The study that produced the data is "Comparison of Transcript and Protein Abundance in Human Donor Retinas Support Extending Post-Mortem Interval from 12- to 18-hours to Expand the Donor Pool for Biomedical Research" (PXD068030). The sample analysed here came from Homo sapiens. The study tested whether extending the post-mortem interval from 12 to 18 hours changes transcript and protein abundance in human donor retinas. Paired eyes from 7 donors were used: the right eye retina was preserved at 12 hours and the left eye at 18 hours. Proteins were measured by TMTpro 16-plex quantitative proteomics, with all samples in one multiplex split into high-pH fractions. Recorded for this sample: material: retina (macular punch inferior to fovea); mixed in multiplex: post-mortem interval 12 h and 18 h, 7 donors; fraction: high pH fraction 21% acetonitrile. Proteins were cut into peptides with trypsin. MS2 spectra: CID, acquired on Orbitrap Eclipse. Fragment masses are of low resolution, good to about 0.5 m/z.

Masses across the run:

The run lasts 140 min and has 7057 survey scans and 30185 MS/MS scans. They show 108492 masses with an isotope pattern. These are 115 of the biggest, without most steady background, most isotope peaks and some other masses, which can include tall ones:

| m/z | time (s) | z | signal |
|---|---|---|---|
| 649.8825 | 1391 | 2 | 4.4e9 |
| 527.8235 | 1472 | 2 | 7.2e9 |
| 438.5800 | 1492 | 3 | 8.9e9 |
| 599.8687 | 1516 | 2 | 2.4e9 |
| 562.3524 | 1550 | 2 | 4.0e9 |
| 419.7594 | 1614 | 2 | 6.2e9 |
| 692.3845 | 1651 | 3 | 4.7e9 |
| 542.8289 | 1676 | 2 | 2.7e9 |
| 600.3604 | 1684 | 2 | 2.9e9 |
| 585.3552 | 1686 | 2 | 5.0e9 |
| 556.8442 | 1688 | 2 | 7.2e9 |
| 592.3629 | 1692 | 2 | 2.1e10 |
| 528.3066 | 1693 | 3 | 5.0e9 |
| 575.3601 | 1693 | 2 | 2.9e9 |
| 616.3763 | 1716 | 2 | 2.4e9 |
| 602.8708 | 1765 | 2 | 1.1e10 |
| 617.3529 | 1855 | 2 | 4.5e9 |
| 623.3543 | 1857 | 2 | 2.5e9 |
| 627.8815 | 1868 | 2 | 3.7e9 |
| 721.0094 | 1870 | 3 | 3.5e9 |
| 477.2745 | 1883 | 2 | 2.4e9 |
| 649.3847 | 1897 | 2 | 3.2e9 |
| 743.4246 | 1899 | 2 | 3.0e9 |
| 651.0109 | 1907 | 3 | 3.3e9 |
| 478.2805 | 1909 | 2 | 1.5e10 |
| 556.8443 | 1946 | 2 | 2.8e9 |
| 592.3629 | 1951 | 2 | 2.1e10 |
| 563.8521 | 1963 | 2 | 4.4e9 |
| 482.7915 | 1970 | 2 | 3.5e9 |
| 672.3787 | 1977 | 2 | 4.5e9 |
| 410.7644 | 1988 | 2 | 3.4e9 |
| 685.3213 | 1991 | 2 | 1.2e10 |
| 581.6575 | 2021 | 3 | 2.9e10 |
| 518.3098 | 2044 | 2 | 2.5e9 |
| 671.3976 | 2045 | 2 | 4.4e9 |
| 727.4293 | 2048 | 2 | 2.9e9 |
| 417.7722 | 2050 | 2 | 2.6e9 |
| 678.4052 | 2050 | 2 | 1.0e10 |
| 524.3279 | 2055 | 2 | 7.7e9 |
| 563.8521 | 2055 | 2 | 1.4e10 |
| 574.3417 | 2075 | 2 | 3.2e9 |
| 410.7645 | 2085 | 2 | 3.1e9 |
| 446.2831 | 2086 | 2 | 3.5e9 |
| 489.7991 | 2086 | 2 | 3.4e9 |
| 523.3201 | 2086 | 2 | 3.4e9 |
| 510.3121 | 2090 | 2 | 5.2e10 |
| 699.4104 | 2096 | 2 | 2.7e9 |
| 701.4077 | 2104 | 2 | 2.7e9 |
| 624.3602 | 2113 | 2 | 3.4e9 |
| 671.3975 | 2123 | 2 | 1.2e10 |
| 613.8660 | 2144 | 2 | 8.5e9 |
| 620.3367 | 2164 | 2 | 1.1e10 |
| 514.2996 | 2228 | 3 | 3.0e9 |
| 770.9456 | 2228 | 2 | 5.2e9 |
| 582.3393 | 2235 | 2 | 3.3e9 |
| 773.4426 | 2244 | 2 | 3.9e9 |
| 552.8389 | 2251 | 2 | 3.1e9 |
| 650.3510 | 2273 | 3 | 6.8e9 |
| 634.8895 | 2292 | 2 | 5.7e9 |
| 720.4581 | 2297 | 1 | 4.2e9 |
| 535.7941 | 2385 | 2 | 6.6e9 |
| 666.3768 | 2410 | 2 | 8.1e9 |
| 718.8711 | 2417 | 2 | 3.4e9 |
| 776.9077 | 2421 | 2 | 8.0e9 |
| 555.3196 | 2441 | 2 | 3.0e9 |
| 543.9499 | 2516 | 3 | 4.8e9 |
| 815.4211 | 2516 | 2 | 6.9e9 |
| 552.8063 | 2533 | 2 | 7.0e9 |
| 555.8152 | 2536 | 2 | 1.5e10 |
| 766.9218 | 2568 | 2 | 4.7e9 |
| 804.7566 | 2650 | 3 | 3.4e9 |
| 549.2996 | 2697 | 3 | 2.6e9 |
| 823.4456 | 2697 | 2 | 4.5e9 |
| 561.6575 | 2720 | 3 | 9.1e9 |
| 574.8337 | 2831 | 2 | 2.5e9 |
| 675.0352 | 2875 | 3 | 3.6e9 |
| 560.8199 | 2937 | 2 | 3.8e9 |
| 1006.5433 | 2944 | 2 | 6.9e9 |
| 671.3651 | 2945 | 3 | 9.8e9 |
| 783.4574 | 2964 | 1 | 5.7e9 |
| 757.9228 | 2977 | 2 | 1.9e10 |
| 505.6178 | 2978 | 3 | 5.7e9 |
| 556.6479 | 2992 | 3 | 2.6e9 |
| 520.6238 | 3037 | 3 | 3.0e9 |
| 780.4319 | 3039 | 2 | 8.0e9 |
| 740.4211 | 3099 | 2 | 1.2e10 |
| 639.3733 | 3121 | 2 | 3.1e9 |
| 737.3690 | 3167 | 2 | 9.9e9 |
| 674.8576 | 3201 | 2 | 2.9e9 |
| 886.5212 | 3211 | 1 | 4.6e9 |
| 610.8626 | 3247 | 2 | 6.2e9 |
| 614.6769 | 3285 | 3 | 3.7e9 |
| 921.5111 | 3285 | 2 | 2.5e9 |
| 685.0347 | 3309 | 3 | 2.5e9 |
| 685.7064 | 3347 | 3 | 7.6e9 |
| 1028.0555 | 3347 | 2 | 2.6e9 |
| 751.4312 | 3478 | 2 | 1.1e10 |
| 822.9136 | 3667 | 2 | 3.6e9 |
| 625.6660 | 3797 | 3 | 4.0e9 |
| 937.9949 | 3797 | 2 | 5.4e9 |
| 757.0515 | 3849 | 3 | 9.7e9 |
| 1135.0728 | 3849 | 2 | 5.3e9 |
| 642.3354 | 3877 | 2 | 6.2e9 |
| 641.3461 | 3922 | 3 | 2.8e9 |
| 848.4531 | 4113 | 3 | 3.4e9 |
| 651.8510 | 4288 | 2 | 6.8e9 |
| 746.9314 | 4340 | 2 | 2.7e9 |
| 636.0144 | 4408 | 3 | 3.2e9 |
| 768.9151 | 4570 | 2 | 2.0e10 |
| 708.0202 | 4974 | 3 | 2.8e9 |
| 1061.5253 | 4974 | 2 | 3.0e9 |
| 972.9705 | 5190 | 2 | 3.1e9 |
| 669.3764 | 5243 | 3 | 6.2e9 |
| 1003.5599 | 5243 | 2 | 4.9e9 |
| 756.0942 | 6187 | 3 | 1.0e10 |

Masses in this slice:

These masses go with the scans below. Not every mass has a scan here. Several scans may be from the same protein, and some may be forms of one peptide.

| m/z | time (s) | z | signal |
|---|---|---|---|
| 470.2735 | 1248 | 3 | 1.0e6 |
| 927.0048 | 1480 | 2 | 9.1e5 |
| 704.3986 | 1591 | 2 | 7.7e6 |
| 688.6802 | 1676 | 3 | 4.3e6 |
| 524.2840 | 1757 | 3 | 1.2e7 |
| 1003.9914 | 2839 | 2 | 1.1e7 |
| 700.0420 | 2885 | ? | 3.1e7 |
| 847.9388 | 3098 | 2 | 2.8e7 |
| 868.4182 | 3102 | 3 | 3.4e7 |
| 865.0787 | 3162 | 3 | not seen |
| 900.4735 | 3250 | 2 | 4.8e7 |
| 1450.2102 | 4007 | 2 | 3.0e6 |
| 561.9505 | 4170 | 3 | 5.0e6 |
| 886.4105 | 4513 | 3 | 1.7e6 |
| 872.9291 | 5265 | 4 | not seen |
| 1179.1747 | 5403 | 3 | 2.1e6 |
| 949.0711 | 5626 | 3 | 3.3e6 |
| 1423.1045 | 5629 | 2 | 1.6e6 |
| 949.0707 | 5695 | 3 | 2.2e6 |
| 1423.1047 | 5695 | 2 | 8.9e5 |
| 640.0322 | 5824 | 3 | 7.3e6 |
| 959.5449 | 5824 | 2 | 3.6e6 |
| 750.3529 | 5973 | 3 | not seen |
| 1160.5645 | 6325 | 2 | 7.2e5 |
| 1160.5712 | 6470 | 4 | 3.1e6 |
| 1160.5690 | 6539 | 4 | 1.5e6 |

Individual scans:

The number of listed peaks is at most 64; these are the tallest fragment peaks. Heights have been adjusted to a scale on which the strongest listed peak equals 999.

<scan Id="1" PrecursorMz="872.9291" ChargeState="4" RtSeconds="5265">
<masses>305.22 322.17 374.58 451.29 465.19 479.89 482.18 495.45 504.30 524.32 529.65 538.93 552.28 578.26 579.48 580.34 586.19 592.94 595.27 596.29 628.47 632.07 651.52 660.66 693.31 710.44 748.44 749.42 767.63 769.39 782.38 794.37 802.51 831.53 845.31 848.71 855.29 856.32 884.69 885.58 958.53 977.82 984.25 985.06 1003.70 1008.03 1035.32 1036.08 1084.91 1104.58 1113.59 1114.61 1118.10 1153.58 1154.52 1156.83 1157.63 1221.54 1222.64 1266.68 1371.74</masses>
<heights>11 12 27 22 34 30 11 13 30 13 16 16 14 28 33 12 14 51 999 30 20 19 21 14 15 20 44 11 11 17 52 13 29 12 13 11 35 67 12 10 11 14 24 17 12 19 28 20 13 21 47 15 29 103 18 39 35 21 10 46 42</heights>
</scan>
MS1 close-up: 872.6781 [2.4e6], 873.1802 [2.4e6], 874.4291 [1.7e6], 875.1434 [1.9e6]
Peptide call: [+304.2071]-DHVFWSVSGVDADPDLVHVEAQDLGGDFR picked at isotope +2
Posterior probability: 0.50
Protein: VPS10 domain-containing receptor SorCS2 (SORCS2, Q96PQ0), if the peptide is right
Ion assignments:
1035.32  y19++
1156.83  y22++

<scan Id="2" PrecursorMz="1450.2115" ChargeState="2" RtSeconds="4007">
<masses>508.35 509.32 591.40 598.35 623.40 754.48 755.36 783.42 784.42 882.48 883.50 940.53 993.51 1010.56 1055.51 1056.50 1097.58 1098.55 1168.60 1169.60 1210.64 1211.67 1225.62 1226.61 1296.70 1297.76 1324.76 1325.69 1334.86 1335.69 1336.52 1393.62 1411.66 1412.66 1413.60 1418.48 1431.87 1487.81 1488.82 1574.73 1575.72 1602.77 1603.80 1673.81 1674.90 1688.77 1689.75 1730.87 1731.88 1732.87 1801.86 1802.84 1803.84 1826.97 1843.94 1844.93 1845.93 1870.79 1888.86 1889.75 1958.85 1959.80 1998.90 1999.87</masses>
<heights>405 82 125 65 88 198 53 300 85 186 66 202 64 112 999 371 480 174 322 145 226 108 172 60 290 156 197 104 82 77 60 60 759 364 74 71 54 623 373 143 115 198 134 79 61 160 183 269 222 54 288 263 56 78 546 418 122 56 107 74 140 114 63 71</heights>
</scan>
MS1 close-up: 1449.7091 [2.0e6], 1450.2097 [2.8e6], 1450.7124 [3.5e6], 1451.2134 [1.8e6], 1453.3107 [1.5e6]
Peptide call: [+304.2071]-TGGAYGEDLGADYNLSQVC[+57.0215]DGK[+304.2071] picked at isotope +1
Posterior probability: 0.99
Protein: Fatty acid synthase (FASN, P49327)
Ion assignments:
508.35  y2
509.32  y2 iso1
591.40  b4
623.40  y3
754.48  b5
755.36  b5 iso1
783.42  y4
784.42  y4 iso1
882.48  y5
883.50  y5 iso1
940.53  b7
993.51  y6-NH3
1010.56  y6
1055.51  b8
1056.50  b8 iso1
1097.58  y7
1098.55  y7 iso1
1168.60  b9
1169.60  b9 iso1
1210.64  y8
1211.67  y8 iso1
1225.62  b10
1226.61  b10 iso1
1296.70  b11
1297.76  b11 iso1
1324.76  y9
1325.69  y9 iso1
1393.62  b12-H2O
1411.66  b12
1412.66  b12 iso1
1487.81  y10
1488.82  y10 iso1
1574.73  b13
1575.72  b13 iso1
1602.77  y11
1603.80  y11 iso1
1673.81  y12
1674.90  y12 iso1
1688.77  b14
1689.75  b14 iso1
1730.87  y13
1731.88  y13 iso1
1801.86  b15
1802.84  b15 iso1
1826.97  y14-NH3
1843.94  y14
1844.93  y14 iso1
1870.79  b16-H2O
1888.86  b16
1889.75  b16 iso1
1958.85  y15
1959.80  y15 iso1
1998.90  b17-H2O

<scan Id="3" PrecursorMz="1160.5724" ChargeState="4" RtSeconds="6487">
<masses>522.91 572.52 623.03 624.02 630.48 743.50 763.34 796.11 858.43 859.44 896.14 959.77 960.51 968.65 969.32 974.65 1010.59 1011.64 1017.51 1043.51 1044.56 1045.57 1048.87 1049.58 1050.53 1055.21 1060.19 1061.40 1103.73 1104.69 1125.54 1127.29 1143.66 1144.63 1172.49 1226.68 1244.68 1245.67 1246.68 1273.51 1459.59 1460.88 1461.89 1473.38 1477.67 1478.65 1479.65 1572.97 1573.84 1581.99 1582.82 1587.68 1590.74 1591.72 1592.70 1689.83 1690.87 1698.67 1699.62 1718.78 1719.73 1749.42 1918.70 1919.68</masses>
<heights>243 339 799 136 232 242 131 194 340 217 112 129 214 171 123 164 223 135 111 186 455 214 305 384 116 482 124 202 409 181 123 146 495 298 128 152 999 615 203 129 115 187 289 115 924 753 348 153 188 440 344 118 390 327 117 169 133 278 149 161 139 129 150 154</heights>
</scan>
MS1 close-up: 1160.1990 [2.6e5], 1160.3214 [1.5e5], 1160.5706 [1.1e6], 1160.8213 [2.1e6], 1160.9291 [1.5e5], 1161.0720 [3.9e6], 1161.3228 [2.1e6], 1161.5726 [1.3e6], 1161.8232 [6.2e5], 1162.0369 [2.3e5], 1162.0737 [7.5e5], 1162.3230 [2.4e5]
Peptide call: [+304.2071]-VLLLDGEVTPYAN[+0.9840]TNNNAVDC[+57.0215]NQVQLPQSDSSLQSLETSV picked at isotope +1
Posterior probability: 0.15
Competing matches: [+304.2071]-VLLLDGEVTPYANTN[+0.9840]NNAVDC[+57.0215]NQVQLPQSDSSLQSLETSV picked at isotope +1 [0.15]; [+304.2071]-VLLLDGEVTPYANTNN[+0.9840]N[+0.9840]AVDC[+57.0215]NQVQLPQSDSSLQSLETSV [0.05]; [+304.2071]-VLLLDGEVTPYAN[+0.9840]TNNN[+0.9840]AVDC[+57.0215]NQVQLPQSDSSLQSLETSV [0.05]
Protein: Plasma membrane calcium-transporting ATPase 4 (ATP2B4, P23634), if the peptide is right
Ion assignments for the first candidate:
522.91  b7++
572.52  b8++
623.03  b9++
630.48  b3
743.50  b4
763.34  y7
858.43  b5
1010.59  b16++
1044.56  b7
1045.57  b7 iso1
1050.53  y10
1143.66  b8
1144.63  b8 iso1
1226.68  b9-H2O
1244.68  b9
1245.67  b9 iso1
1459.59  y14-H2O
1460.88  b24++
1477.67  y14
1478.65  y14 iso1
1590.74  y15
1591.72  y15 iso1
1718.78  y16
1719.73  y16 iso1

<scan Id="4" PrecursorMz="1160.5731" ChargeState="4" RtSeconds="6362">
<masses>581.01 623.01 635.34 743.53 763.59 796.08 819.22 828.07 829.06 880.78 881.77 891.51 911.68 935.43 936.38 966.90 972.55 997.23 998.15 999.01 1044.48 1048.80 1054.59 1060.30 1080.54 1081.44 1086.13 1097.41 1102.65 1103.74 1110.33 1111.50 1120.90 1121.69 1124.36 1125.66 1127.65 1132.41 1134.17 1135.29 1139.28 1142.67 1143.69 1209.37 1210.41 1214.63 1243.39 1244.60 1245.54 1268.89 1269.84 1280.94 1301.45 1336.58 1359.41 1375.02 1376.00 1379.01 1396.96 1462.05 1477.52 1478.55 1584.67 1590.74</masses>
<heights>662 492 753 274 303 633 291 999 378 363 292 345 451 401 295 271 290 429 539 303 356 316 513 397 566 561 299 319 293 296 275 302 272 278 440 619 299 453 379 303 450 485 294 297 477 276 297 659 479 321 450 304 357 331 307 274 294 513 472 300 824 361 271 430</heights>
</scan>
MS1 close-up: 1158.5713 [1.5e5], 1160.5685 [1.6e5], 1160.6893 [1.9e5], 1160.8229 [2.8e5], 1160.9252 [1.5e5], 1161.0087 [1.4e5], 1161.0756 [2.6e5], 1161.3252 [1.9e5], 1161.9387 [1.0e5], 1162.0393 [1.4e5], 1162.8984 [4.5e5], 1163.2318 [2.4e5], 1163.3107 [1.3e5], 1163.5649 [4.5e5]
Peptide call: [+304.2071]-VLLLDGEVTPYAN[+0.9840]TNNNAVDC[+57.0215]NQVQLPQSDSSLQSLETSV picked at isotope +1
Posterior probability: 0.20
Competing matches: [+304.2071]-VLLLDGEVTPYANTNNNAVDC[+57.0215]NQVQ[+0.9840]LPQSDSSLQSLETSV picked at isotope +1 [0.10]
Protein: Plasma membrane calcium-transporting ATPase 4 (ATP2B4, P23634), if the peptide is right
Ion assignments for the first candidate:
635.34  y6
743.53  b4
1044.48  b7
1210.41  b20++
1244.60  b9
1245.54  b9 iso1
1477.52  y14
1478.55  y14 iso1
1590.74  y15

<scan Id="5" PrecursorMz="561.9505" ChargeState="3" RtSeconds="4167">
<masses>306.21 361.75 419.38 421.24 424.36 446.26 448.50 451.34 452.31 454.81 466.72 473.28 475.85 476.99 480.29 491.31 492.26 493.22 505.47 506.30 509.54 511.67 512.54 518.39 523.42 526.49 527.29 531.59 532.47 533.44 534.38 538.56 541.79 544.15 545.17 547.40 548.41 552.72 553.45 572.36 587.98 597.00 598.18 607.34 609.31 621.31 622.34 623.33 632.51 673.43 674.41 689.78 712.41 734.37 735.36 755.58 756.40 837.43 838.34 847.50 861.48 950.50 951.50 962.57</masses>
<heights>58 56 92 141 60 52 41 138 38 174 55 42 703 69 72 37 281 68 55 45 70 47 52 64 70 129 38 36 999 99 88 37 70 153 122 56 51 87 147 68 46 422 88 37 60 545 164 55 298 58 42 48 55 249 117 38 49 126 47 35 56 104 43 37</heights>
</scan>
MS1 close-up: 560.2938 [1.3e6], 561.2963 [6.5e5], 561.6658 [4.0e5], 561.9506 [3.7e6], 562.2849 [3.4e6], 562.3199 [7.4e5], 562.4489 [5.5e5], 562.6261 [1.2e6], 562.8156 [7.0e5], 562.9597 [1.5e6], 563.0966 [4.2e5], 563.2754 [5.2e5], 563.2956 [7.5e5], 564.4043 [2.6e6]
Peptide call: [+304.2071]-SGC[+57.0215]LDLLEADMR
Posterior probability: 0.99
Protein: Regulator of G-protein signaling 9-binding protein (RGS9BP, Q6ZS82)
Ion assignments:
306.21  y2
419.38  b5++
421.24  y3
424.36  y7++
475.85  b6++
492.26  y4
493.22  y4 iso1
532.47  b7++
597.00  b8++
609.31  b3
621.31  y5
622.34  y5 iso1
632.51  b9++
734.37  y6
735.36  y6 iso1
837.43  b5
838.34  b5 iso1
847.50  y7
950.50  b6
951.50  b6 iso1
962.57  y8

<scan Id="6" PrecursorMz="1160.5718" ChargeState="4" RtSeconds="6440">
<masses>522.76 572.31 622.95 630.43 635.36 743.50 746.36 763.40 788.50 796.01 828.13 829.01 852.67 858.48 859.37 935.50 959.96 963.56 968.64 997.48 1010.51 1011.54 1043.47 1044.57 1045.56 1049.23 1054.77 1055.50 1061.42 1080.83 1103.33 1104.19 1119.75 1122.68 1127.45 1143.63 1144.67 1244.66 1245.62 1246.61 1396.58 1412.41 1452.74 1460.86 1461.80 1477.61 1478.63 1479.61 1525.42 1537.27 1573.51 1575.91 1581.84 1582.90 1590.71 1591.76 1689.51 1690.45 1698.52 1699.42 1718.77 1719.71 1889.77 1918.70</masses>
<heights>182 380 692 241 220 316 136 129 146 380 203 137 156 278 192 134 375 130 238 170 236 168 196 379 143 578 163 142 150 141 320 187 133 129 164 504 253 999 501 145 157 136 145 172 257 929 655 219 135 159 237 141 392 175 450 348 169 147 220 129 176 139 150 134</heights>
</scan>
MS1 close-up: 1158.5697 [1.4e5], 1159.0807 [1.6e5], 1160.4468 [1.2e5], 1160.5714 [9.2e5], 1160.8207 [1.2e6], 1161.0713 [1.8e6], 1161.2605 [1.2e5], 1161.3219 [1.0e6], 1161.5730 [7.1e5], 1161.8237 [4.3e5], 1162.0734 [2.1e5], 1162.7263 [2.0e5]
Peptide call: [+304.2071]-VLLLDGEVTPYANTNN[+0.9840]NAVDC[+57.0215]N[+0.9840]QVQLPQSDSSLQSLETSV
Posterior probability: 0.10
Competing matches: [+304.2071]-VLLLDGEVTPYANTN[+0.9840]NNAVDC[+57.0215]N[+0.9840]QVQLPQSDSSLQSLETSV [0.10]; [+304.2071]-VLLLDGEVTPYANTNN[+0.9840]N[+0.9840]AVDC[+57.0215]NQVQLPQSDSSLQSLETSV [0.10]; [+304.2071]-VLLLDGEVTPYAN[+0.9840]TNNNAVDC[+57.0215]N[+0.9840]QVQLPQSDSSLQSLETSV [0.10]
The doubt is over which residue is modified.
Protein: Plasma membrane calcium-transporting ATPase 4 (ATP2B4, P23634), if the peptide is right
Ion assignments for the first candidate:
522.76  b7++
572.31  b8++
622.95  b9++
630.43  b3
635.36  y6
743.50  b4
746.36  y7-NH3
763.40  y7
788.50  b12++
858.48  b5
963.56  y9
1010.51  b16++
1044.57  b7
1045.56  b7 iso1
1143.63  b8
1144.67  b8 iso1
1244.66  b9
1245.62  b9 iso1
1477.61  y14
1478.63  y14 iso1
1525.42  b25++
1575.91  b12
1581.84  b26++
1590.71  y15
1591.76  y15 iso1
1718.77  y16
1719.71  y16 iso1

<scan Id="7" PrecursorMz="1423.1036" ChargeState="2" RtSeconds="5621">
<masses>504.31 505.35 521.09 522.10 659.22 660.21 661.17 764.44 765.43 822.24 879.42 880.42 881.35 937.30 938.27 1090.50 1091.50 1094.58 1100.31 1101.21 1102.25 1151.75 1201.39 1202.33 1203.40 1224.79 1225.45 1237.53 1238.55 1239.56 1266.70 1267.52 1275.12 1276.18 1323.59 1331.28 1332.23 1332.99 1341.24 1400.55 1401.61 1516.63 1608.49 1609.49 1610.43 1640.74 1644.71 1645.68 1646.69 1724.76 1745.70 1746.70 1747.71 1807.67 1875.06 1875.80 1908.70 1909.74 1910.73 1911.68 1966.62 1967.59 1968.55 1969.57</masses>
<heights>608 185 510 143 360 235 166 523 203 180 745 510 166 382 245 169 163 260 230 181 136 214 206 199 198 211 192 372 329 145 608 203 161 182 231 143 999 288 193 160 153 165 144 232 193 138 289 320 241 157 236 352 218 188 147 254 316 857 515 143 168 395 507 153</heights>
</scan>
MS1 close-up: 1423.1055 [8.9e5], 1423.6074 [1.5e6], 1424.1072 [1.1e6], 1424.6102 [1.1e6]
Peptide call: [+304.2071]-AQPYDPNFYDETYDYGGFTMM[+15.9949]
Posterior probability: 0.85
Competing matches: [+304.2071]-AQPYDPNFYDETYDYGGFTM[+15.9949]M [0.10]
The doubt is over which residue is modified.
Protein: Heterogeneous nuclear ribonucleoprotein K (HNRNPK, P61978)
Ion assignments for the first candidate:
504.31  b2
505.35  b2 iso1
659.22  y6
764.44  b4
765.43  b4 iso1
822.24  y7
879.42  b5
880.42  b5 iso1
937.30  y8
938.27  y8 iso1
1090.50  b7
1100.31  y9
1101.21  y9 iso1
1201.39  y10
1237.53  b8
1238.55  b8 iso1
1400.55  b9
1401.61  b9 iso1
1608.49  y13
1644.71  b11
1645.68  b11 iso1
1745.70  b12
1908.70  b13
1966.62  y16

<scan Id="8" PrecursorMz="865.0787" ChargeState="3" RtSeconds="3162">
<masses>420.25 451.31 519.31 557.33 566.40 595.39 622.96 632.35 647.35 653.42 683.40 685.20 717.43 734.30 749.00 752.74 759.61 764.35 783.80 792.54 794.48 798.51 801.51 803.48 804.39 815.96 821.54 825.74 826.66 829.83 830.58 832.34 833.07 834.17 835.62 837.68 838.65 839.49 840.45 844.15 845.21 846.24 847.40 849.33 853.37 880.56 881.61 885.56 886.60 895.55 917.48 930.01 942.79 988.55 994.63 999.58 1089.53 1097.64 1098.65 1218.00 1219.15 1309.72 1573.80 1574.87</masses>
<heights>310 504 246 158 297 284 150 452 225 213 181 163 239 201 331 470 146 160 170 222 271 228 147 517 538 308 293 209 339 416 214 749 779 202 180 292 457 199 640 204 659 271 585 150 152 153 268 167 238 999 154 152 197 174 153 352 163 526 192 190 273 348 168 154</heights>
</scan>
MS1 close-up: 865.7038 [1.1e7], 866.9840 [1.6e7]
Peptide call: [+304.2071]-HLDAC[+57.0215]ETMGNATAIC[+47.9847]SDK[+304.2071]
Posterior probability: 0.40
Protein: Plasma membrane calcium-transporting ATPase 4 (ATP2B4, P23634) (or a close relative), if the peptide is right
Ion assignments:
451.31  y1
566.40  y2
653.42  y3
717.43  b10++
752.74  b11++
794.48  b12-H2O++
803.48  b12++
804.39  y4
886.60  b14-H2O++
895.55  b14++
917.48  y5
988.55  y6
1089.53  y7

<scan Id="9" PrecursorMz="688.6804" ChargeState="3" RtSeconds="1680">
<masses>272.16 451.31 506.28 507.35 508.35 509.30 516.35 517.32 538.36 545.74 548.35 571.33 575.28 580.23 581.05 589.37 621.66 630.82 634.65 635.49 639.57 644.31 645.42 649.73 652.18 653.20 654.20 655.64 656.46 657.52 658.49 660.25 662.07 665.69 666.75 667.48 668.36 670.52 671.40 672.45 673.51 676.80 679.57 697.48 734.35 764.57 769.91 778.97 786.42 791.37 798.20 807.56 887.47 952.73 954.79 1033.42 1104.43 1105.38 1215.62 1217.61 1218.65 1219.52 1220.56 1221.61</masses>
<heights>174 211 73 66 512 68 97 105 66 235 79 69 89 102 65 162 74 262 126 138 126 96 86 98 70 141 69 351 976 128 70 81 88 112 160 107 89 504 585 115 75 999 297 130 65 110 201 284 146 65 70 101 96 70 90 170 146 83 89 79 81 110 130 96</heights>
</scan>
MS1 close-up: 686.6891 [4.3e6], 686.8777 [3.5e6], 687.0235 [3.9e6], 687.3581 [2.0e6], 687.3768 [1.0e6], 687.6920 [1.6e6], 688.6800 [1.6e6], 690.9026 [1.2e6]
Peptide call: [+304.2071]-GSGGGGGGGGQGSTN[+0.9840]YGK[+304.2071]
Posterior probability: 0.99
Protein: Isoform 3 of Heterogeneous nuclear ribonucleoprotein A/B (HNRNPAB, Q99729-3)
Ion assignments:
451.31  y1
506.28  b3
508.35  y2
509.30  y2 iso1
516.35  y7++
517.32  b11++
545.74  b12++
580.23  b13-H2O++ or y8++
589.37  b13++
630.82  b14-H2O++
665.69  y11++
671.40  y3
672.45  y3 iso1
697.48  b15++
734.35  b7
769.91  b16-H2O++
778.97  b16++
786.42  y4
791.37  b8
807.56  b17++
887.47  y5
1033.42  b11

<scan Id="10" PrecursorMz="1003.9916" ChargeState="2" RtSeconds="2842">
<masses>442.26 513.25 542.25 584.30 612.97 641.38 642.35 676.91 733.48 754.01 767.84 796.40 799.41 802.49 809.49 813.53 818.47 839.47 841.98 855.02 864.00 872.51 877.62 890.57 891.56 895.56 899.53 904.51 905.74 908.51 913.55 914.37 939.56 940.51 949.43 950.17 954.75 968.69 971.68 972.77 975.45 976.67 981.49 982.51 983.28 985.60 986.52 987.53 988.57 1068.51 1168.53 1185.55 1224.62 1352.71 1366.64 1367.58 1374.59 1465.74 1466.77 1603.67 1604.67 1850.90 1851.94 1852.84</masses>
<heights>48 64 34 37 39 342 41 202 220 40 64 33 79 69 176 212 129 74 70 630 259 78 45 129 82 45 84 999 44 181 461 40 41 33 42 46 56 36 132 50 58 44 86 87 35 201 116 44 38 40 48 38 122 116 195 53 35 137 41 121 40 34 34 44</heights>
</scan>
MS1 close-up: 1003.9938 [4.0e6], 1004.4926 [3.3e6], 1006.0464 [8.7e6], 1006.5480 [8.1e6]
Peptide call: [+304.2071]-HAQPTC[+57.0215]PGAQLC[+57.0215]TVY
Posterior probability: 0.99
Protein: Fatty acid synthase (FASN, P49327)
Ion assignments:
442.26  b1
513.25  b2
542.25  y4
641.38  b3
642.35  b3 iso1
676.91  b10++
733.48  b11++
813.53  b12++
839.47  b5
855.02  b13-H2O++
864.00  b13++
904.51  b14-H2O++
913.55  b14++
981.49  b6-H2O
982.51  b6-NH3
1068.51  a7
1168.53  y10
1224.62  b9
1352.71  b10
1366.64  y12
1367.58  y12 iso1
1465.74  b11
1466.77  b11 iso1

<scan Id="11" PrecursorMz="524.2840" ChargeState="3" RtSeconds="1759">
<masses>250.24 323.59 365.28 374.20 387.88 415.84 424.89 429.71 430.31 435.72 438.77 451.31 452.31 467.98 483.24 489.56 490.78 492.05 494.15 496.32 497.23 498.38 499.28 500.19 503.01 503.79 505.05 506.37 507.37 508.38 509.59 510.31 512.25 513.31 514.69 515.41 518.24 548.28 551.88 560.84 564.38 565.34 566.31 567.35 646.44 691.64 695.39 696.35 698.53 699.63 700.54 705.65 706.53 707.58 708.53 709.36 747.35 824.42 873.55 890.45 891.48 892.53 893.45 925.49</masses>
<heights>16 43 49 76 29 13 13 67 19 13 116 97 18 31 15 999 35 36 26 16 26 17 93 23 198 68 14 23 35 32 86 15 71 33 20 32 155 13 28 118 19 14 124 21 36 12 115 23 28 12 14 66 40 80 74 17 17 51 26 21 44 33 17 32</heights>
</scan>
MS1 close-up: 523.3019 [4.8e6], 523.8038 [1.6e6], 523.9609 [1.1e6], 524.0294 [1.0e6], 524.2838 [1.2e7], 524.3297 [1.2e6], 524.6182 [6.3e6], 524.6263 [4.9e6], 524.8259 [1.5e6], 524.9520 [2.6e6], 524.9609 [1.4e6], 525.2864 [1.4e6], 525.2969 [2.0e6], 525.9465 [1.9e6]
Peptide call: [+304.2071]-GHFTEEDK[+304.2071]
Posterior probability: 0.99
Protein: Hemoglobin subunit gamma-2 (HBG2, P69892) (or a close relative)
Ion assignments:
374.20  b4++
438.77  b5++
451.31  y1
452.31  y1 iso1
499.28  b2
500.19  b2 iso1
503.01  b6++
518.24  prec-H2O+++
560.84  b7++
566.31  y2
567.35  y2 iso1
646.44  b3
695.39  y3
696.35  y3 iso1
747.35  b4
824.42  y4
925.49  y5

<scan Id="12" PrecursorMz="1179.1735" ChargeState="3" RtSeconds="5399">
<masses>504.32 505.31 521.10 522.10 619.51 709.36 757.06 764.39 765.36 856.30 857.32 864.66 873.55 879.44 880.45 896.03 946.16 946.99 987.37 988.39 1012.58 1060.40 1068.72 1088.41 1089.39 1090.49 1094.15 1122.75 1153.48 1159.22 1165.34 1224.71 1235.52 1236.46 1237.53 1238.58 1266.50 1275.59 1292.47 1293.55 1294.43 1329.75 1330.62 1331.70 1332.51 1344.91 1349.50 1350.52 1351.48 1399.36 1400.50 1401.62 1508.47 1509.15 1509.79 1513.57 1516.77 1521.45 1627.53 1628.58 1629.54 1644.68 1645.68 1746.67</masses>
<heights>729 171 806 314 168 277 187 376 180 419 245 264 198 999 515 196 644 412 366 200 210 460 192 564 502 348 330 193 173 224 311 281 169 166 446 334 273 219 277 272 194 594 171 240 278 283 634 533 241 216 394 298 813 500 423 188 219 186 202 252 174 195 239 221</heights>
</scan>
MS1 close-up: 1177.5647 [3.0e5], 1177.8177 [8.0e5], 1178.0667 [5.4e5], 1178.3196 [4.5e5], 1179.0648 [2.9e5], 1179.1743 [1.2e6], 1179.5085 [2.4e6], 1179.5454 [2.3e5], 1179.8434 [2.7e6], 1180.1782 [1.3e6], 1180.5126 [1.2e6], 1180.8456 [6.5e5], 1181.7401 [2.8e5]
Against scan 7, this peptide measures about 690.31 Da heavier. The peaks in common include that scan's b2, b4, b5, b8, b9 and b11. Moved by the same mass: that scan's y6 to 1349.50 (y11 here), y8 to 1627.53 (y13 here).
Peptide call: [+304.2071]-AQPYDPNFYDETYDYGGFTMM[+15.9949]FDDR[+0.9840]R
Posterior probability: 0.75
Competing matches: [+304.2071]-AQPYDPNFYDETYDYGGFTMM[+15.9949]FDDRR[+0.9840] [0.05]; [+304.2071]-AQPYDPNFYDETYDYGGFTM[+15.9949]MFDDR[+0.9840]R [0.05]
The doubt is over which residue is modified.
Protein: Heterogeneous nuclear ribonucleoprotein K (HNRNPK, P61978)
Ion assignments for the first candidate:
504.32  b2
505.31  b2 iso1
619.51  b8++
709.36  y5
757.06  y12++
764.39  b4
765.36  b4 iso1
856.30  y6
857.32  y6 iso1
873.55  b12++
879.44  b5
880.45  b5 iso1
896.03  y14++
946.16  y15++ or b13-H2O++
987.37  y7
988.39  y7 iso1
1012.58  b14++
1068.72  y17++
1088.41  y8
1094.15  b15++
1122.75  b16++
1224.71  b18++
1235.52  y9
1236.46  y9 iso1
1237.53  b8
1238.58  b8 iso1
1292.47  y10
1293.55  y10 iso1
1331.70  b20-H2O++
1332.51  y11-NH3
1349.50  y11
1350.52  y11 iso1
1400.50  b9
1401.62  b9 iso1
1516.77  y24++
1627.53  y13
1628.58  y13 iso1
1644.68  b11
1645.68  b11 iso1

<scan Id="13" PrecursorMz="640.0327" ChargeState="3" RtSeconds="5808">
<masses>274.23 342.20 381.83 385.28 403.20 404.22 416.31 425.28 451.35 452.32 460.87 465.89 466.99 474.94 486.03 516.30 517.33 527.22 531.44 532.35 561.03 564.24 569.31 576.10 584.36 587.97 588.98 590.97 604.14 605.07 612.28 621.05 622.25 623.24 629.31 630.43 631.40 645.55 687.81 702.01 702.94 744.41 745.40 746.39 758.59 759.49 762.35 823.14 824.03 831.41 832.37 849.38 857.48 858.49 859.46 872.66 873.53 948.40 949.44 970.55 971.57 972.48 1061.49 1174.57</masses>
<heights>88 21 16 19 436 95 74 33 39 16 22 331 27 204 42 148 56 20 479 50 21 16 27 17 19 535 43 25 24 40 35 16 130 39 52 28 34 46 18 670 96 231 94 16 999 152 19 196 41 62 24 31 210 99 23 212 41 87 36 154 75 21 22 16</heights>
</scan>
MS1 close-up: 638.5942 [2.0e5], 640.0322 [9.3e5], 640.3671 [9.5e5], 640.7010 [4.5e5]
Peptide call: [+304.2071]-QAEESVLIDILEVR
Posterior probability: 0.99
Protein: VPS10 domain-containing receptor SorCS2 (SORCS2, Q96PQ0)
Ion assignments:
274.23  y2
403.20  y3
404.22  y3 iso1
474.94  b6++
516.30  y4
517.33  y4 iso1
531.44  b7++
587.97  b8++
629.31  y5
630.43  y5 iso1
645.55  b9++
702.01  b10++
744.41  y6
745.40  y6 iso1
758.59  b11++
762.35  b4
823.14  b12++
831.41  b5-H2O
849.38  b5
857.48  y7
858.49  y7 iso1
872.66  b13++
948.40  b6
949.44  b6 iso1
970.55  y8
971.57  y8 iso1
1061.49  b7
1174.57  b8

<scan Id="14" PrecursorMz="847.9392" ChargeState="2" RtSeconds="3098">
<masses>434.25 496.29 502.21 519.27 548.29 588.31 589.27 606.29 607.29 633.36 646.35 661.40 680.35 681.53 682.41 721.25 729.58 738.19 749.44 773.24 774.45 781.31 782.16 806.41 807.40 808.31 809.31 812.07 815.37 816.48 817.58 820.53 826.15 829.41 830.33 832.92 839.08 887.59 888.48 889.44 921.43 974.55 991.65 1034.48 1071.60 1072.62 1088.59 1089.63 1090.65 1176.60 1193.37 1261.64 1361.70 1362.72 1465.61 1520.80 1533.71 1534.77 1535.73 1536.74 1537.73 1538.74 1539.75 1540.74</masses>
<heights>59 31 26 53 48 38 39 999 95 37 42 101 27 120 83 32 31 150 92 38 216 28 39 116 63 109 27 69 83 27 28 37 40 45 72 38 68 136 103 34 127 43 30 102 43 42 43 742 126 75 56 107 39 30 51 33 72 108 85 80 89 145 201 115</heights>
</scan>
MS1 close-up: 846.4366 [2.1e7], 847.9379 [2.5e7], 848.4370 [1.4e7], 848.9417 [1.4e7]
Peptide call: [+304.2071]-ENLLLSDSPSC[+57.0215]R
Posterior probability: 0.99
Protein: Rho-associated protein kinase 2 (ROCK2, O75116)
Ion assignments:
434.25  b1
502.21  y4-NH3
519.27  y4
548.29  b2
588.31  y5-H2O
589.27  y5-NH3
606.29  y5
607.29  y5 iso1
633.36  a3
661.40  b3
721.25  y6
774.45  b4
808.31  y7
809.31  y7 iso1
839.08  prec-H2O++
887.59  b5
921.43  y8
974.55  b6
1034.48  y9
1071.60  b7-H2O
1089.63  b7
1090.65  b7 iso1
1176.60  b8
1261.64  y11
1520.80  b11

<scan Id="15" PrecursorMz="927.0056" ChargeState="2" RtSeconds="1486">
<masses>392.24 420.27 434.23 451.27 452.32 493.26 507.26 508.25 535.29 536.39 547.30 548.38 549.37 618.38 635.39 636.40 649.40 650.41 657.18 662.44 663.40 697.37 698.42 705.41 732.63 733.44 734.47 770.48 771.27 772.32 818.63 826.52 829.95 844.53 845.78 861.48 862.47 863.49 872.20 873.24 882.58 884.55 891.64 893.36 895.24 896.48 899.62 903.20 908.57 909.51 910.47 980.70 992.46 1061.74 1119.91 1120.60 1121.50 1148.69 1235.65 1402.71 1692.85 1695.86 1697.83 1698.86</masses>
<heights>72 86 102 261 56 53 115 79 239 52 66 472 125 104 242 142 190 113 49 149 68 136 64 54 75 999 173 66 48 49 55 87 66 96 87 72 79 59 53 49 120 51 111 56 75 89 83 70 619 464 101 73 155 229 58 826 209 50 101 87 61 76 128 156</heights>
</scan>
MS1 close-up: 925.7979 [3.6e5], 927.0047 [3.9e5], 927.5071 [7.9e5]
Peptide call: [+304.2071]-NQASSEAQPGQK[+304.2071]
Posterior probability: 0.99
Protein: F-box only protein 6 (FBXO6, Q9NRD1)
Ion assignments:
434.23  y1-NH3
451.27  y1
452.32  y1 iso1
547.30  b2
618.38  b3
636.40  y3
705.41  b4
733.44  y4
734.47  y4 iso1
844.53  y5-NH3
861.48  y5
992.46  b7
1061.74  y7
1120.60  b8
1121.50  b8 iso1
1148.69  y8
1235.65  y9
1402.71  b11

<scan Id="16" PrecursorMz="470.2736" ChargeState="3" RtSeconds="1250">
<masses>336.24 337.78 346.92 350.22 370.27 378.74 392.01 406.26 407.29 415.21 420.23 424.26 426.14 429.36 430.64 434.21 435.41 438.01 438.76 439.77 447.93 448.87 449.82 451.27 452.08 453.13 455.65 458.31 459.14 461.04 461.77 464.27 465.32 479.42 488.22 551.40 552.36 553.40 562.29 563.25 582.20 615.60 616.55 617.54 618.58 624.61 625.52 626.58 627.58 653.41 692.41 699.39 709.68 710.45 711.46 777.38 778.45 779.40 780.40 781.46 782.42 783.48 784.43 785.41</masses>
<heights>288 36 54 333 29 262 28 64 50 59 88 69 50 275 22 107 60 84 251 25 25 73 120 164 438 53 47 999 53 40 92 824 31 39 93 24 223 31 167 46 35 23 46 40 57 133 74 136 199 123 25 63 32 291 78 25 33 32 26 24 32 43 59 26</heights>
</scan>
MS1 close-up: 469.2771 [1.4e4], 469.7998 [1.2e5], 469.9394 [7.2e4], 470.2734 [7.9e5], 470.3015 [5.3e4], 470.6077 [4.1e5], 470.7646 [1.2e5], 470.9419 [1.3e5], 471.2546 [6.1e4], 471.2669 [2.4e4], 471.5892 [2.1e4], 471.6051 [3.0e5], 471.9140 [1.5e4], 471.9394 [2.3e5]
Peptide call: [+304.2071]-EAGHGTTK[+304.2071]
Posterior probability: 0.99
Protein: Plasma membrane calcium-transporting ATPase 4 (ATP2B4, P23634)
Ion assignments:
350.22  b4++
378.74  b5++
406.26  a1
420.23  b6-H2O++
424.26  y5++
429.36  b6++
434.21  b1
451.27  y1
464.27  prec-H2O+++
488.22  y7++
552.36  y2
553.40  y2 iso1
562.29  b3
563.25  b3 iso1
653.41  y3
699.39  b4
710.45  y4
711.46  y4 iso1

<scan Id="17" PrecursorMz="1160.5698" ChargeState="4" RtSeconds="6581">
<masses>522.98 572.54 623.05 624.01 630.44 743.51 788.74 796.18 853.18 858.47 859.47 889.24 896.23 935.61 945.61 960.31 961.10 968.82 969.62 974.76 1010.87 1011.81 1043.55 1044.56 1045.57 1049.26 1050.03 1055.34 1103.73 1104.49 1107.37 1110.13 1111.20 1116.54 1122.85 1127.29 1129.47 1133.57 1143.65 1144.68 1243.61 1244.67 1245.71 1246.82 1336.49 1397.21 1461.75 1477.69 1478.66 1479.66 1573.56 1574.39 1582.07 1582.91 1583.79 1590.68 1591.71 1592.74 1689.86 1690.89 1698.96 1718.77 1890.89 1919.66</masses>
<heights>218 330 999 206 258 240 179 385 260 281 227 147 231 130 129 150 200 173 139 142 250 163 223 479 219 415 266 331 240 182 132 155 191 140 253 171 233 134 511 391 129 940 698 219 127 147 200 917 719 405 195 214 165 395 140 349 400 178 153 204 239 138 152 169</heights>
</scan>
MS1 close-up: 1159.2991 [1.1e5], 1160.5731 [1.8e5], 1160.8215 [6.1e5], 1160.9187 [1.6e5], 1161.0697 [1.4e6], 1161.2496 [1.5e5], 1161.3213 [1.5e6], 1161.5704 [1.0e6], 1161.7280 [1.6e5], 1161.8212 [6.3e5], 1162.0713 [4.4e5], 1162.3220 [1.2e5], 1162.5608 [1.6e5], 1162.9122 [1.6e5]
Peptide call: [+304.2071]-VLLLDGEVTPYAN[+0.9840]TNN[+0.9840]NAVDC[+57.0215]NQVQLPQSDSSLQSLETSV
Posterior probability: 0.10
Competing matches: [+304.2071]-VLLLDGEVTPYAN[+0.9840]TN[+0.9840]NNAVDC[+57.0215]NQVQLPQSDSSLQSLETSV [0.10]; [+304.2071]-VLLLDGEVTPYANTN[+0.9840]N[+0.9840]NAVDC[+57.0215]NQVQLPQSDSSLQSLETSV [0.05]; [+304.2071]-VLLLDGEVTPYAN[+0.9840]TNNN[+0.9840]AVDC[+57.0215]NQVQLPQSDSSLQSLETSV [0.05]
The doubt is over which residue is modified.
Protein: Plasma membrane calcium-transporting ATPase 4 (ATP2B4, P23634), if the peptide is right
Ion assignments for the first candidate:
572.54  b8++
623.05  b9++
630.44  b3
743.51  b4
858.47  b5
1044.56  b7
1045.57  b7 iso1
1143.65  b8
1144.68  b8 iso1
1244.67  b9
1245.71  b9 iso1
1477.69  y14
1478.66  y14 iso1
1582.07  b26++
1590.68  y15
1591.71  y15 iso1
1690.89  b13
1718.77  y16

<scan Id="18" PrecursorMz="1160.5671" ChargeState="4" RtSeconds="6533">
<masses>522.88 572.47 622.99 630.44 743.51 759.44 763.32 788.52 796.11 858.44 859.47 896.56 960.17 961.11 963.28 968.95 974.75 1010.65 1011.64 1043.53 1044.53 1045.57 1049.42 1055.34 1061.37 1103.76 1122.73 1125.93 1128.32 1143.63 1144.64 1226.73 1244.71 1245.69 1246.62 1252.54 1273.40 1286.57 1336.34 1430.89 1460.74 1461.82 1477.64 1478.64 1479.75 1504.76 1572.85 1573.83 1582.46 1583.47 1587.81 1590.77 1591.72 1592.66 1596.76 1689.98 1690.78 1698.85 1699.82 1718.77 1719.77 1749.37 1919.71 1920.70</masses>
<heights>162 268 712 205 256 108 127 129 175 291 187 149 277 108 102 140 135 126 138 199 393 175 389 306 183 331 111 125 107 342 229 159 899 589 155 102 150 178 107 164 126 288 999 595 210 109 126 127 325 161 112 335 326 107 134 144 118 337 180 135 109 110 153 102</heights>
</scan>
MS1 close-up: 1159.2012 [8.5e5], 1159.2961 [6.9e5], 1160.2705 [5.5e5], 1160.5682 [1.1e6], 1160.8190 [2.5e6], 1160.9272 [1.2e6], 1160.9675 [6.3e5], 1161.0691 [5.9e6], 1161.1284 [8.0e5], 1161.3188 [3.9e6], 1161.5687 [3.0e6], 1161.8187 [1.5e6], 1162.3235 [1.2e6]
Peptide call: [+304.2071]-VLLLDGEVTPYAN[+0.9840]TNNNAVDC[+57.0215]NQVQLPQ[+0.9840]SDSSLQSLETSV
Posterior probability: 0.10
Competing matches: [+304.2071]-VLLLDGEVTPYAN[+0.9840]TNNN[+0.9840]AVDC[+57.0215]NQVQLPQSDSSLQSLETSV [0.10]; [+304.2071]-VLLLDGEVTPYAN[+0.9840]TNN[+0.9840]NAVDC[+57.0215]NQVQLPQSDSSLQSLETSV [0.05]; [+304.2071]-VLLLDGEVTPYAN[+0.9840]TN[+0.9840]NNAVDC[+57.0215]NQVQLPQSDSSLQSLETSV [0.05]
The doubt is over which residue is modified.
Protein: Plasma membrane calcium-transporting ATPase 4 (ATP2B4, P23634), if the peptide is right
Ion assignments for the first candidate:
522.88  b7++
572.47  b8++
622.99  b9++
630.44  b3
743.51  b4
763.32  y7
788.52  b12++
858.44  b5 or y8-H2O
896.56  b14++
1010.65  b16++
1044.53  b7
1045.57  b7 iso1
1143.63  b8
1144.64  b8 iso1
1226.73  b9-H2O
1244.71  b9
1245.69  b9 iso1
1252.54  y12
1460.74  b24++
1478.64  y14
1479.75  y14 iso1
1504.76  b11
1591.72  y15
1592.66  y15 iso1
1719.77  y16

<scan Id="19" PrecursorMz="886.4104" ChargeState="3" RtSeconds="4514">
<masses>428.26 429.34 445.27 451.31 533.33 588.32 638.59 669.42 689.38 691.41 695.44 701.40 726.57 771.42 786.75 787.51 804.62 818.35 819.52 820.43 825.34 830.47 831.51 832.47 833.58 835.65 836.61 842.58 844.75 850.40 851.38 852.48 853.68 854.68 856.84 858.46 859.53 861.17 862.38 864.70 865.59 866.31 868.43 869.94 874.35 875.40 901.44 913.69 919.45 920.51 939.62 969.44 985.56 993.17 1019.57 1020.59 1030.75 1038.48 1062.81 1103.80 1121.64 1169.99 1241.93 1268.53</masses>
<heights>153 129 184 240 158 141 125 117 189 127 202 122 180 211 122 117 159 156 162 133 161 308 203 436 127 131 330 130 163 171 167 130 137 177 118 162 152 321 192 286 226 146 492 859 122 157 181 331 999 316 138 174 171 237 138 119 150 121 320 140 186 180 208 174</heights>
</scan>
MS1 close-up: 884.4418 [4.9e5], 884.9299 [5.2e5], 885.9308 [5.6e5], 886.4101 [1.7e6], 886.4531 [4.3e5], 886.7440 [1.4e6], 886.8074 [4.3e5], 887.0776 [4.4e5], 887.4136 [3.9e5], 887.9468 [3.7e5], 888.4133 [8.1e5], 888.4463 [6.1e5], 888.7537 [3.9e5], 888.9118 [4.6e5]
Peptide call: [+304.2071]-GC[+57.0215]FYSPPYLDDYGETDQGLR
Posterior probability: 0.99
Protein: E3 ubiquitin-protein ligase UBR2 (UBR2, Q8IWV8)
Ion assignments:
588.32  y5
669.42  b3
689.38  y6
691.41  y12++
818.35  y7
832.47  b4
833.58  b4 iso1
858.46  y8-NH3
869.94  y15++
875.40  y8
901.44  b5-H2O
913.69  y16++
919.45  b5
1038.48  y9
1268.53  y11

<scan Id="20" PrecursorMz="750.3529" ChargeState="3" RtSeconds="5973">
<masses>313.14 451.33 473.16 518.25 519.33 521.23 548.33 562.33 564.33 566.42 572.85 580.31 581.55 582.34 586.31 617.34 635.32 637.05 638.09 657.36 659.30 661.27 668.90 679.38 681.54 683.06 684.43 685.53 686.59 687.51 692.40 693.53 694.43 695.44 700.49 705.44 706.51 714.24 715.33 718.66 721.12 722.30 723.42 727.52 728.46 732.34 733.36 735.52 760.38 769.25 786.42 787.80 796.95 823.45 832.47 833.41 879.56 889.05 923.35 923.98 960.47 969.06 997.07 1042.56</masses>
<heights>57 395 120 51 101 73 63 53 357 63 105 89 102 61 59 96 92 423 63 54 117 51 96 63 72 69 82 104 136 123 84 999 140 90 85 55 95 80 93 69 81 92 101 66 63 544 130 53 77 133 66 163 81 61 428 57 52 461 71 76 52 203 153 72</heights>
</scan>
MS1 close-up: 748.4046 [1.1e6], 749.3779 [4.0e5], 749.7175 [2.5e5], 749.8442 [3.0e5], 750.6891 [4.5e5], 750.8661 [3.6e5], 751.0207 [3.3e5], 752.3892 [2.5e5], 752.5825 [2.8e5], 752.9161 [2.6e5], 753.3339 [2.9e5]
Peptide call: [+304.2071]-LTPGC[+57.0215]EAEAETEAIC[+57.0215]FF
Posterior probability: 0.90
Protein: Fatty acid synthase (FASN, P49327)
Ion assignments:
313.14  y2
473.16  y3
519.33  b2
572.85  b8-H2O++
586.31  y4
617.34  b9++
657.36  y5
723.42  b11-H2O++
732.34  b11++
786.42  y6
796.95  b12++
832.47  b13++
889.05  b14++
969.06  b15++
1042.56  b16++

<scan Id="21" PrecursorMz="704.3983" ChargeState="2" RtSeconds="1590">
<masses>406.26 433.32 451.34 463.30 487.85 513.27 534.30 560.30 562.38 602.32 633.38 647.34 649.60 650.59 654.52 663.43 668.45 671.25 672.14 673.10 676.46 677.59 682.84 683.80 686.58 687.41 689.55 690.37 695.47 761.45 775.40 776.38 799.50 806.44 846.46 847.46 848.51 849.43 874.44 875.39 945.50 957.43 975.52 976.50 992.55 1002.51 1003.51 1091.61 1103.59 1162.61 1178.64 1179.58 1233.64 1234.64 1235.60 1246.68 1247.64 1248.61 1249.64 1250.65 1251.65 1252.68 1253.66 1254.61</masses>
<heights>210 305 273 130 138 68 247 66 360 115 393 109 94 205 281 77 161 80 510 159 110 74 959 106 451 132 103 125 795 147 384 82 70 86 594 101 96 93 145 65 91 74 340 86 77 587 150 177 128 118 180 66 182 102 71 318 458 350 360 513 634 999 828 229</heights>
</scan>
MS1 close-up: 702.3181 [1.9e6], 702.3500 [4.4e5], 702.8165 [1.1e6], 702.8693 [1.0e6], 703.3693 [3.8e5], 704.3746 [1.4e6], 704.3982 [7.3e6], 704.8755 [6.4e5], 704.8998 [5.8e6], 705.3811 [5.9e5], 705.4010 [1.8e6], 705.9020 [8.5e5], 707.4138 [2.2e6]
Peptide call: [+304.2071]-TGVAGASSGVAAR
Posterior probability: 0.99
Protein: Regulator of G-protein signaling 9-binding protein (RGS9BP, Q6ZS82)
Ion assignments:
406.26  b1
463.30  b2
534.30  a3
560.30  y6
562.38  b3
633.38  b4
647.34  y7
690.37  b5
695.47  prec-H2O++
761.45  b6
775.40  y9
776.38  y9 iso1
846.46  y10
847.46  y10 iso1
945.50  y11
992.55  b9
1002.51  y12
1003.51  y12 iso1
1091.61  b10
1162.61  b11
1233.64  b12
1234.64  b12 iso1

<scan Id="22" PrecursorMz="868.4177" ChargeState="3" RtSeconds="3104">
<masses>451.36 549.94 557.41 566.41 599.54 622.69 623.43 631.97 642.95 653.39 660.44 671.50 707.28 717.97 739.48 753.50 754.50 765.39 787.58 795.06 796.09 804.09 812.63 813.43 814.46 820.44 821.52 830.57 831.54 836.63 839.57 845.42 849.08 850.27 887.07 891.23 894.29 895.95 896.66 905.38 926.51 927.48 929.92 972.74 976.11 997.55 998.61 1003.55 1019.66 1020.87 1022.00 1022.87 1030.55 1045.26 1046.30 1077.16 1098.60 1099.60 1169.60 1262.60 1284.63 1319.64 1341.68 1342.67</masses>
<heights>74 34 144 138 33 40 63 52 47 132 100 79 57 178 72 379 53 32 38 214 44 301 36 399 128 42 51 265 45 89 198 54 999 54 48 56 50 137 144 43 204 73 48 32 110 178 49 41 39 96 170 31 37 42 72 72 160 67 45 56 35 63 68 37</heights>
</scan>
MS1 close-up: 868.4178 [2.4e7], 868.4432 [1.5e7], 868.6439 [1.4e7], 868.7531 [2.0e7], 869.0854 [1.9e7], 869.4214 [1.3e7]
Peptide call: [+304.2071]-HLDAC[+57.0215]ETMGN[+0.9840]ATAIC[+57.0215]SDK[+304.2071]
Posterior probability: 0.99
Protein: Plasma membrane calcium-transporting ATPase 4 (ATP2B4, P23634) (or a close relative)
Ion assignments:
451.36  y1
557.41  b7-H2O++
566.41  y2
642.95  y9++
653.39  y3
660.44  b9++
671.50  y10++
717.97  b10++
753.50  b11++
787.58  y12++
795.06  b12-H2O++
804.09  b12++
813.43  y4
814.46  y4 iso1
830.57  b13-H2O++
839.57  b13++
895.95  b14++
926.51  y5
927.48  y5 iso1
976.11  b15++
997.55  y6
998.61  y6 iso1
1019.66  b16++
1030.55  b6
1077.16  b17++
1098.60  y7
1099.60  y7 iso1
1169.60  y8
1262.60  b8
1284.63  y9
1319.64  b9
1341.68  y10
1342.67  y10 iso1

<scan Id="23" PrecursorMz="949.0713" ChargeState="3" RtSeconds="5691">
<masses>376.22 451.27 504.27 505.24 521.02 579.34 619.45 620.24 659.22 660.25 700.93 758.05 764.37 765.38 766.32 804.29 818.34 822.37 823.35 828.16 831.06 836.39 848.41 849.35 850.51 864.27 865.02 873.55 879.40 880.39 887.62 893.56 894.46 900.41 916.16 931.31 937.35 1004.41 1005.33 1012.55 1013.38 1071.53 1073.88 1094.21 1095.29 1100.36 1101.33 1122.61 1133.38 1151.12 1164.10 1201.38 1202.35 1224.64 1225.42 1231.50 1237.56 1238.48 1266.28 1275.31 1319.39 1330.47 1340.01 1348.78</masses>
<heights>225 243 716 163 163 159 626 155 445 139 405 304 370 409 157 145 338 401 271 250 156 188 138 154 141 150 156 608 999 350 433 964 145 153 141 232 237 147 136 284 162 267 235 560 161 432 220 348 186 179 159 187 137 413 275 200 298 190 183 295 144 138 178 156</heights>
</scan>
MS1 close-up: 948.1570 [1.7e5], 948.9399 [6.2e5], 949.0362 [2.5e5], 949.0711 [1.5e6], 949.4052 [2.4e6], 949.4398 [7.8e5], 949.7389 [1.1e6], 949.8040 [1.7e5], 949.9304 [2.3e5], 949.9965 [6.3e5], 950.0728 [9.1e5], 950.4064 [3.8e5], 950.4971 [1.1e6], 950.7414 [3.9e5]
Same neutral mass as scan 7, at another charge. A modification may sit on another residue here, which would move the fragments between the two sites. Recurring here: that scan's b4, b5, b8, y6, y7, y8, y9 and y10.
Peptide call: [+304.2071]-AQPYDPNFYDETYDYGGFTM[+15.9949]M
Posterior probability: 0.85
Competing matches: [+304.2071]-AQPYDPNFYDETYDYGGFTMM[+15.9949] [0.10]
The doubt is over which residue is modified.
Protein: Heterogeneous nuclear ribonucleoprotein K (HNRNPK, P61978)
Ion assignments for the first candidate:
376.22  b1
504.27  b2
505.24  b2 iso1
619.45  b8++
659.22  y6
660.25  y6 iso1
700.93  b9++
764.37  b4
804.29  y7-H2O
822.37  y7
823.35  y7 iso1
873.55  b12++
879.40  b5
880.39  b5 iso1
937.35  y8
1012.55  b14++
1094.21  b15++
1100.36  y9
1101.33  y9 iso1
1122.61  b16++
1151.12  b17++
1201.38  y10
1202.35  y10 iso1
1224.64  b18++
1237.56  b8
1238.48  b8 iso1
1275.31  b19++
1330.47  y11
1348.78  b20++

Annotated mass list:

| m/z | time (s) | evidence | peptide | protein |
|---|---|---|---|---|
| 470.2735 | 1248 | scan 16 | [+304.2071]-EAGHGTTK[+304.2071] | ATP2B4 |
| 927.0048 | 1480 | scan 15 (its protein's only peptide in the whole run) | [+304.2071]-NQASSEAQPGQK[+304.2071] | FBXO6 (rests on one peptide) |
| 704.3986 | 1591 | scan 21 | [+304.2071]-TGVAGASSGVAAR | RGS9BP |
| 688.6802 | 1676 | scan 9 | [+304.2071]-GSGGGGGGGGQGSTN[+0.9840]YGK[+304.2071] | HNRNPAB |
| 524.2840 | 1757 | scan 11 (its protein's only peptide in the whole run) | [+304.2071]-GHFTEEDK[+304.2071] | HBG2 (or a close relative) (rests on one peptide) |
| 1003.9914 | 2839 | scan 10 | [+304.2071]-HAQPTC[+57.0215]PGAQLC[+57.0215]TVY | FASN |
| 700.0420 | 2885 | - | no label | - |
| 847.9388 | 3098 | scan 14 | [+304.2071]-ENLLLSDSPSC[+57.0215]R | ROCK2 |
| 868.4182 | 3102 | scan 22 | [+304.2071]-HLDAC[+57.0215]ETMGN[+0.9840]ATAIC[+57.0215]SDK[+304.2071] | ATP2B4 (or a close relative) |
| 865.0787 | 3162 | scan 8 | [+304.2071]-HLDAC[+57.0215]ETMGNATAIC[+47.9847]SDK[+304.2071] (only a guess) | ATP2B4 (or a close relative), if the peptide is right |
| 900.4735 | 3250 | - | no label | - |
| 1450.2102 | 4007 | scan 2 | [+304.2071]-TGGAYGEDLGADYNLSQVC[+57.0215]DGK[+304.2071] picked at isotope +1 | FASN |
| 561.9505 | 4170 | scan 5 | [+304.2071]-SGC[+57.0215]LDLLEADMR | RGS9BP |
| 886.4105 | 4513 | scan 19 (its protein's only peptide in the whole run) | [+304.2071]-GC[+57.0215]FYSPPYLDDYGETDQGLR | UBR2 (rests on one peptide) |
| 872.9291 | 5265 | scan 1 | [+304.2071]-DHVFWSVSGVDADPDLVHVEAQDLGGDFR picked at isotope +2 (only a guess) | SORCS2, if the peptide is right |
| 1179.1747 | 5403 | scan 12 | [+304.2071]-AQPYDPNFYDETYDYGGFTMM[+15.9949]FDDR[+0.9840]R (site uncertain) | HNRNPK |
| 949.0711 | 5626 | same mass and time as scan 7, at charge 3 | [+304.2071]-AQPYDPNFYDETYDYGGFTMM[+15.9949] (site uncertain) | HNRNPK |
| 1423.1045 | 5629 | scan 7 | [+304.2071]-AQPYDPNFYDETYDYGGFTMM[+15.9949] (site uncertain) | HNRNPK |
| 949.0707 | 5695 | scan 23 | [+304.2071]-AQPYDPNFYDETYDYGGFTM[+15.9949]M (site uncertain) | HNRNPK |
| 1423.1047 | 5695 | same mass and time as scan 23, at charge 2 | [+304.2071]-AQPYDPNFYDETYDYGGFTM[+15.9949]M (site uncertain) | HNRNPK |
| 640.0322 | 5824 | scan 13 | [+304.2071]-QAEESVLIDILEVR | SORCS2 |
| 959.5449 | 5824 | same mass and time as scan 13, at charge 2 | [+304.2071]-QAEESVLIDILEVR | SORCS2 |
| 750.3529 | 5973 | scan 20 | [+304.2071]-LTPGC[+57.0215]EAEAETEAIC[+57.0215]FF | FASN |
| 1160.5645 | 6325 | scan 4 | [+304.2071]-VLLLDGEVTPYAN[+0.9840]TNNNAVDC[+57.0215]NQVQLPQSDSSLQSLETSV picked at isotope +1 (only a guess) | ATP2B4, if the peptide is right |
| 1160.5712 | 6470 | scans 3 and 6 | [+304.2071]-VLLLDGEVTPYAN[+0.9840]TNNNAVDC[+57.0215]NQVQLPQSDSSLQSLETSV picked at isotope +1 (only a guess) | ATP2B4, if the peptide is right |
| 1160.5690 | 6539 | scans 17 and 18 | [+304.2071]-VLLLDGEVTPYAN[+0.9840]TNN[+0.9840]NAVDC[+57.0215]NQVQLPQSDSSLQSLETSV (only a guess) | ATP2B4, if the peptide is right |

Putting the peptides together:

- Scans 2, 10 and 20: 3 peptides of Fatty acid synthase (FASN, P49327). These scans cover residues 1553-1567, 2355-2371 and 2450-2471 of its 2511 residues.
- Scans 5 and 21: 2 peptides of Regulator of G-protein signaling 9-binding protein (RGS9BP, Q6ZS82). These scans cover residues 83-94 and 115-127 of its 235 residues.
- Scans 7, 12 and 23: 2 peptides of Heterogeneous nuclear ribonucleoprotein K (HNRNPK, P61978). These scans cover residues 222-247 of its 463 residues.
- Scans 16 and 22: 2 peptides of Plasma membrane calcium-transporting ATPase 4 (ATP2B4, P23634). These scans cover residues 449-466 and 1059-1066 of its 1241 residues. 1 of the peptides could also come from a close relative. Scans 3, 4, 6, 8, 17 and 18 may belong here too.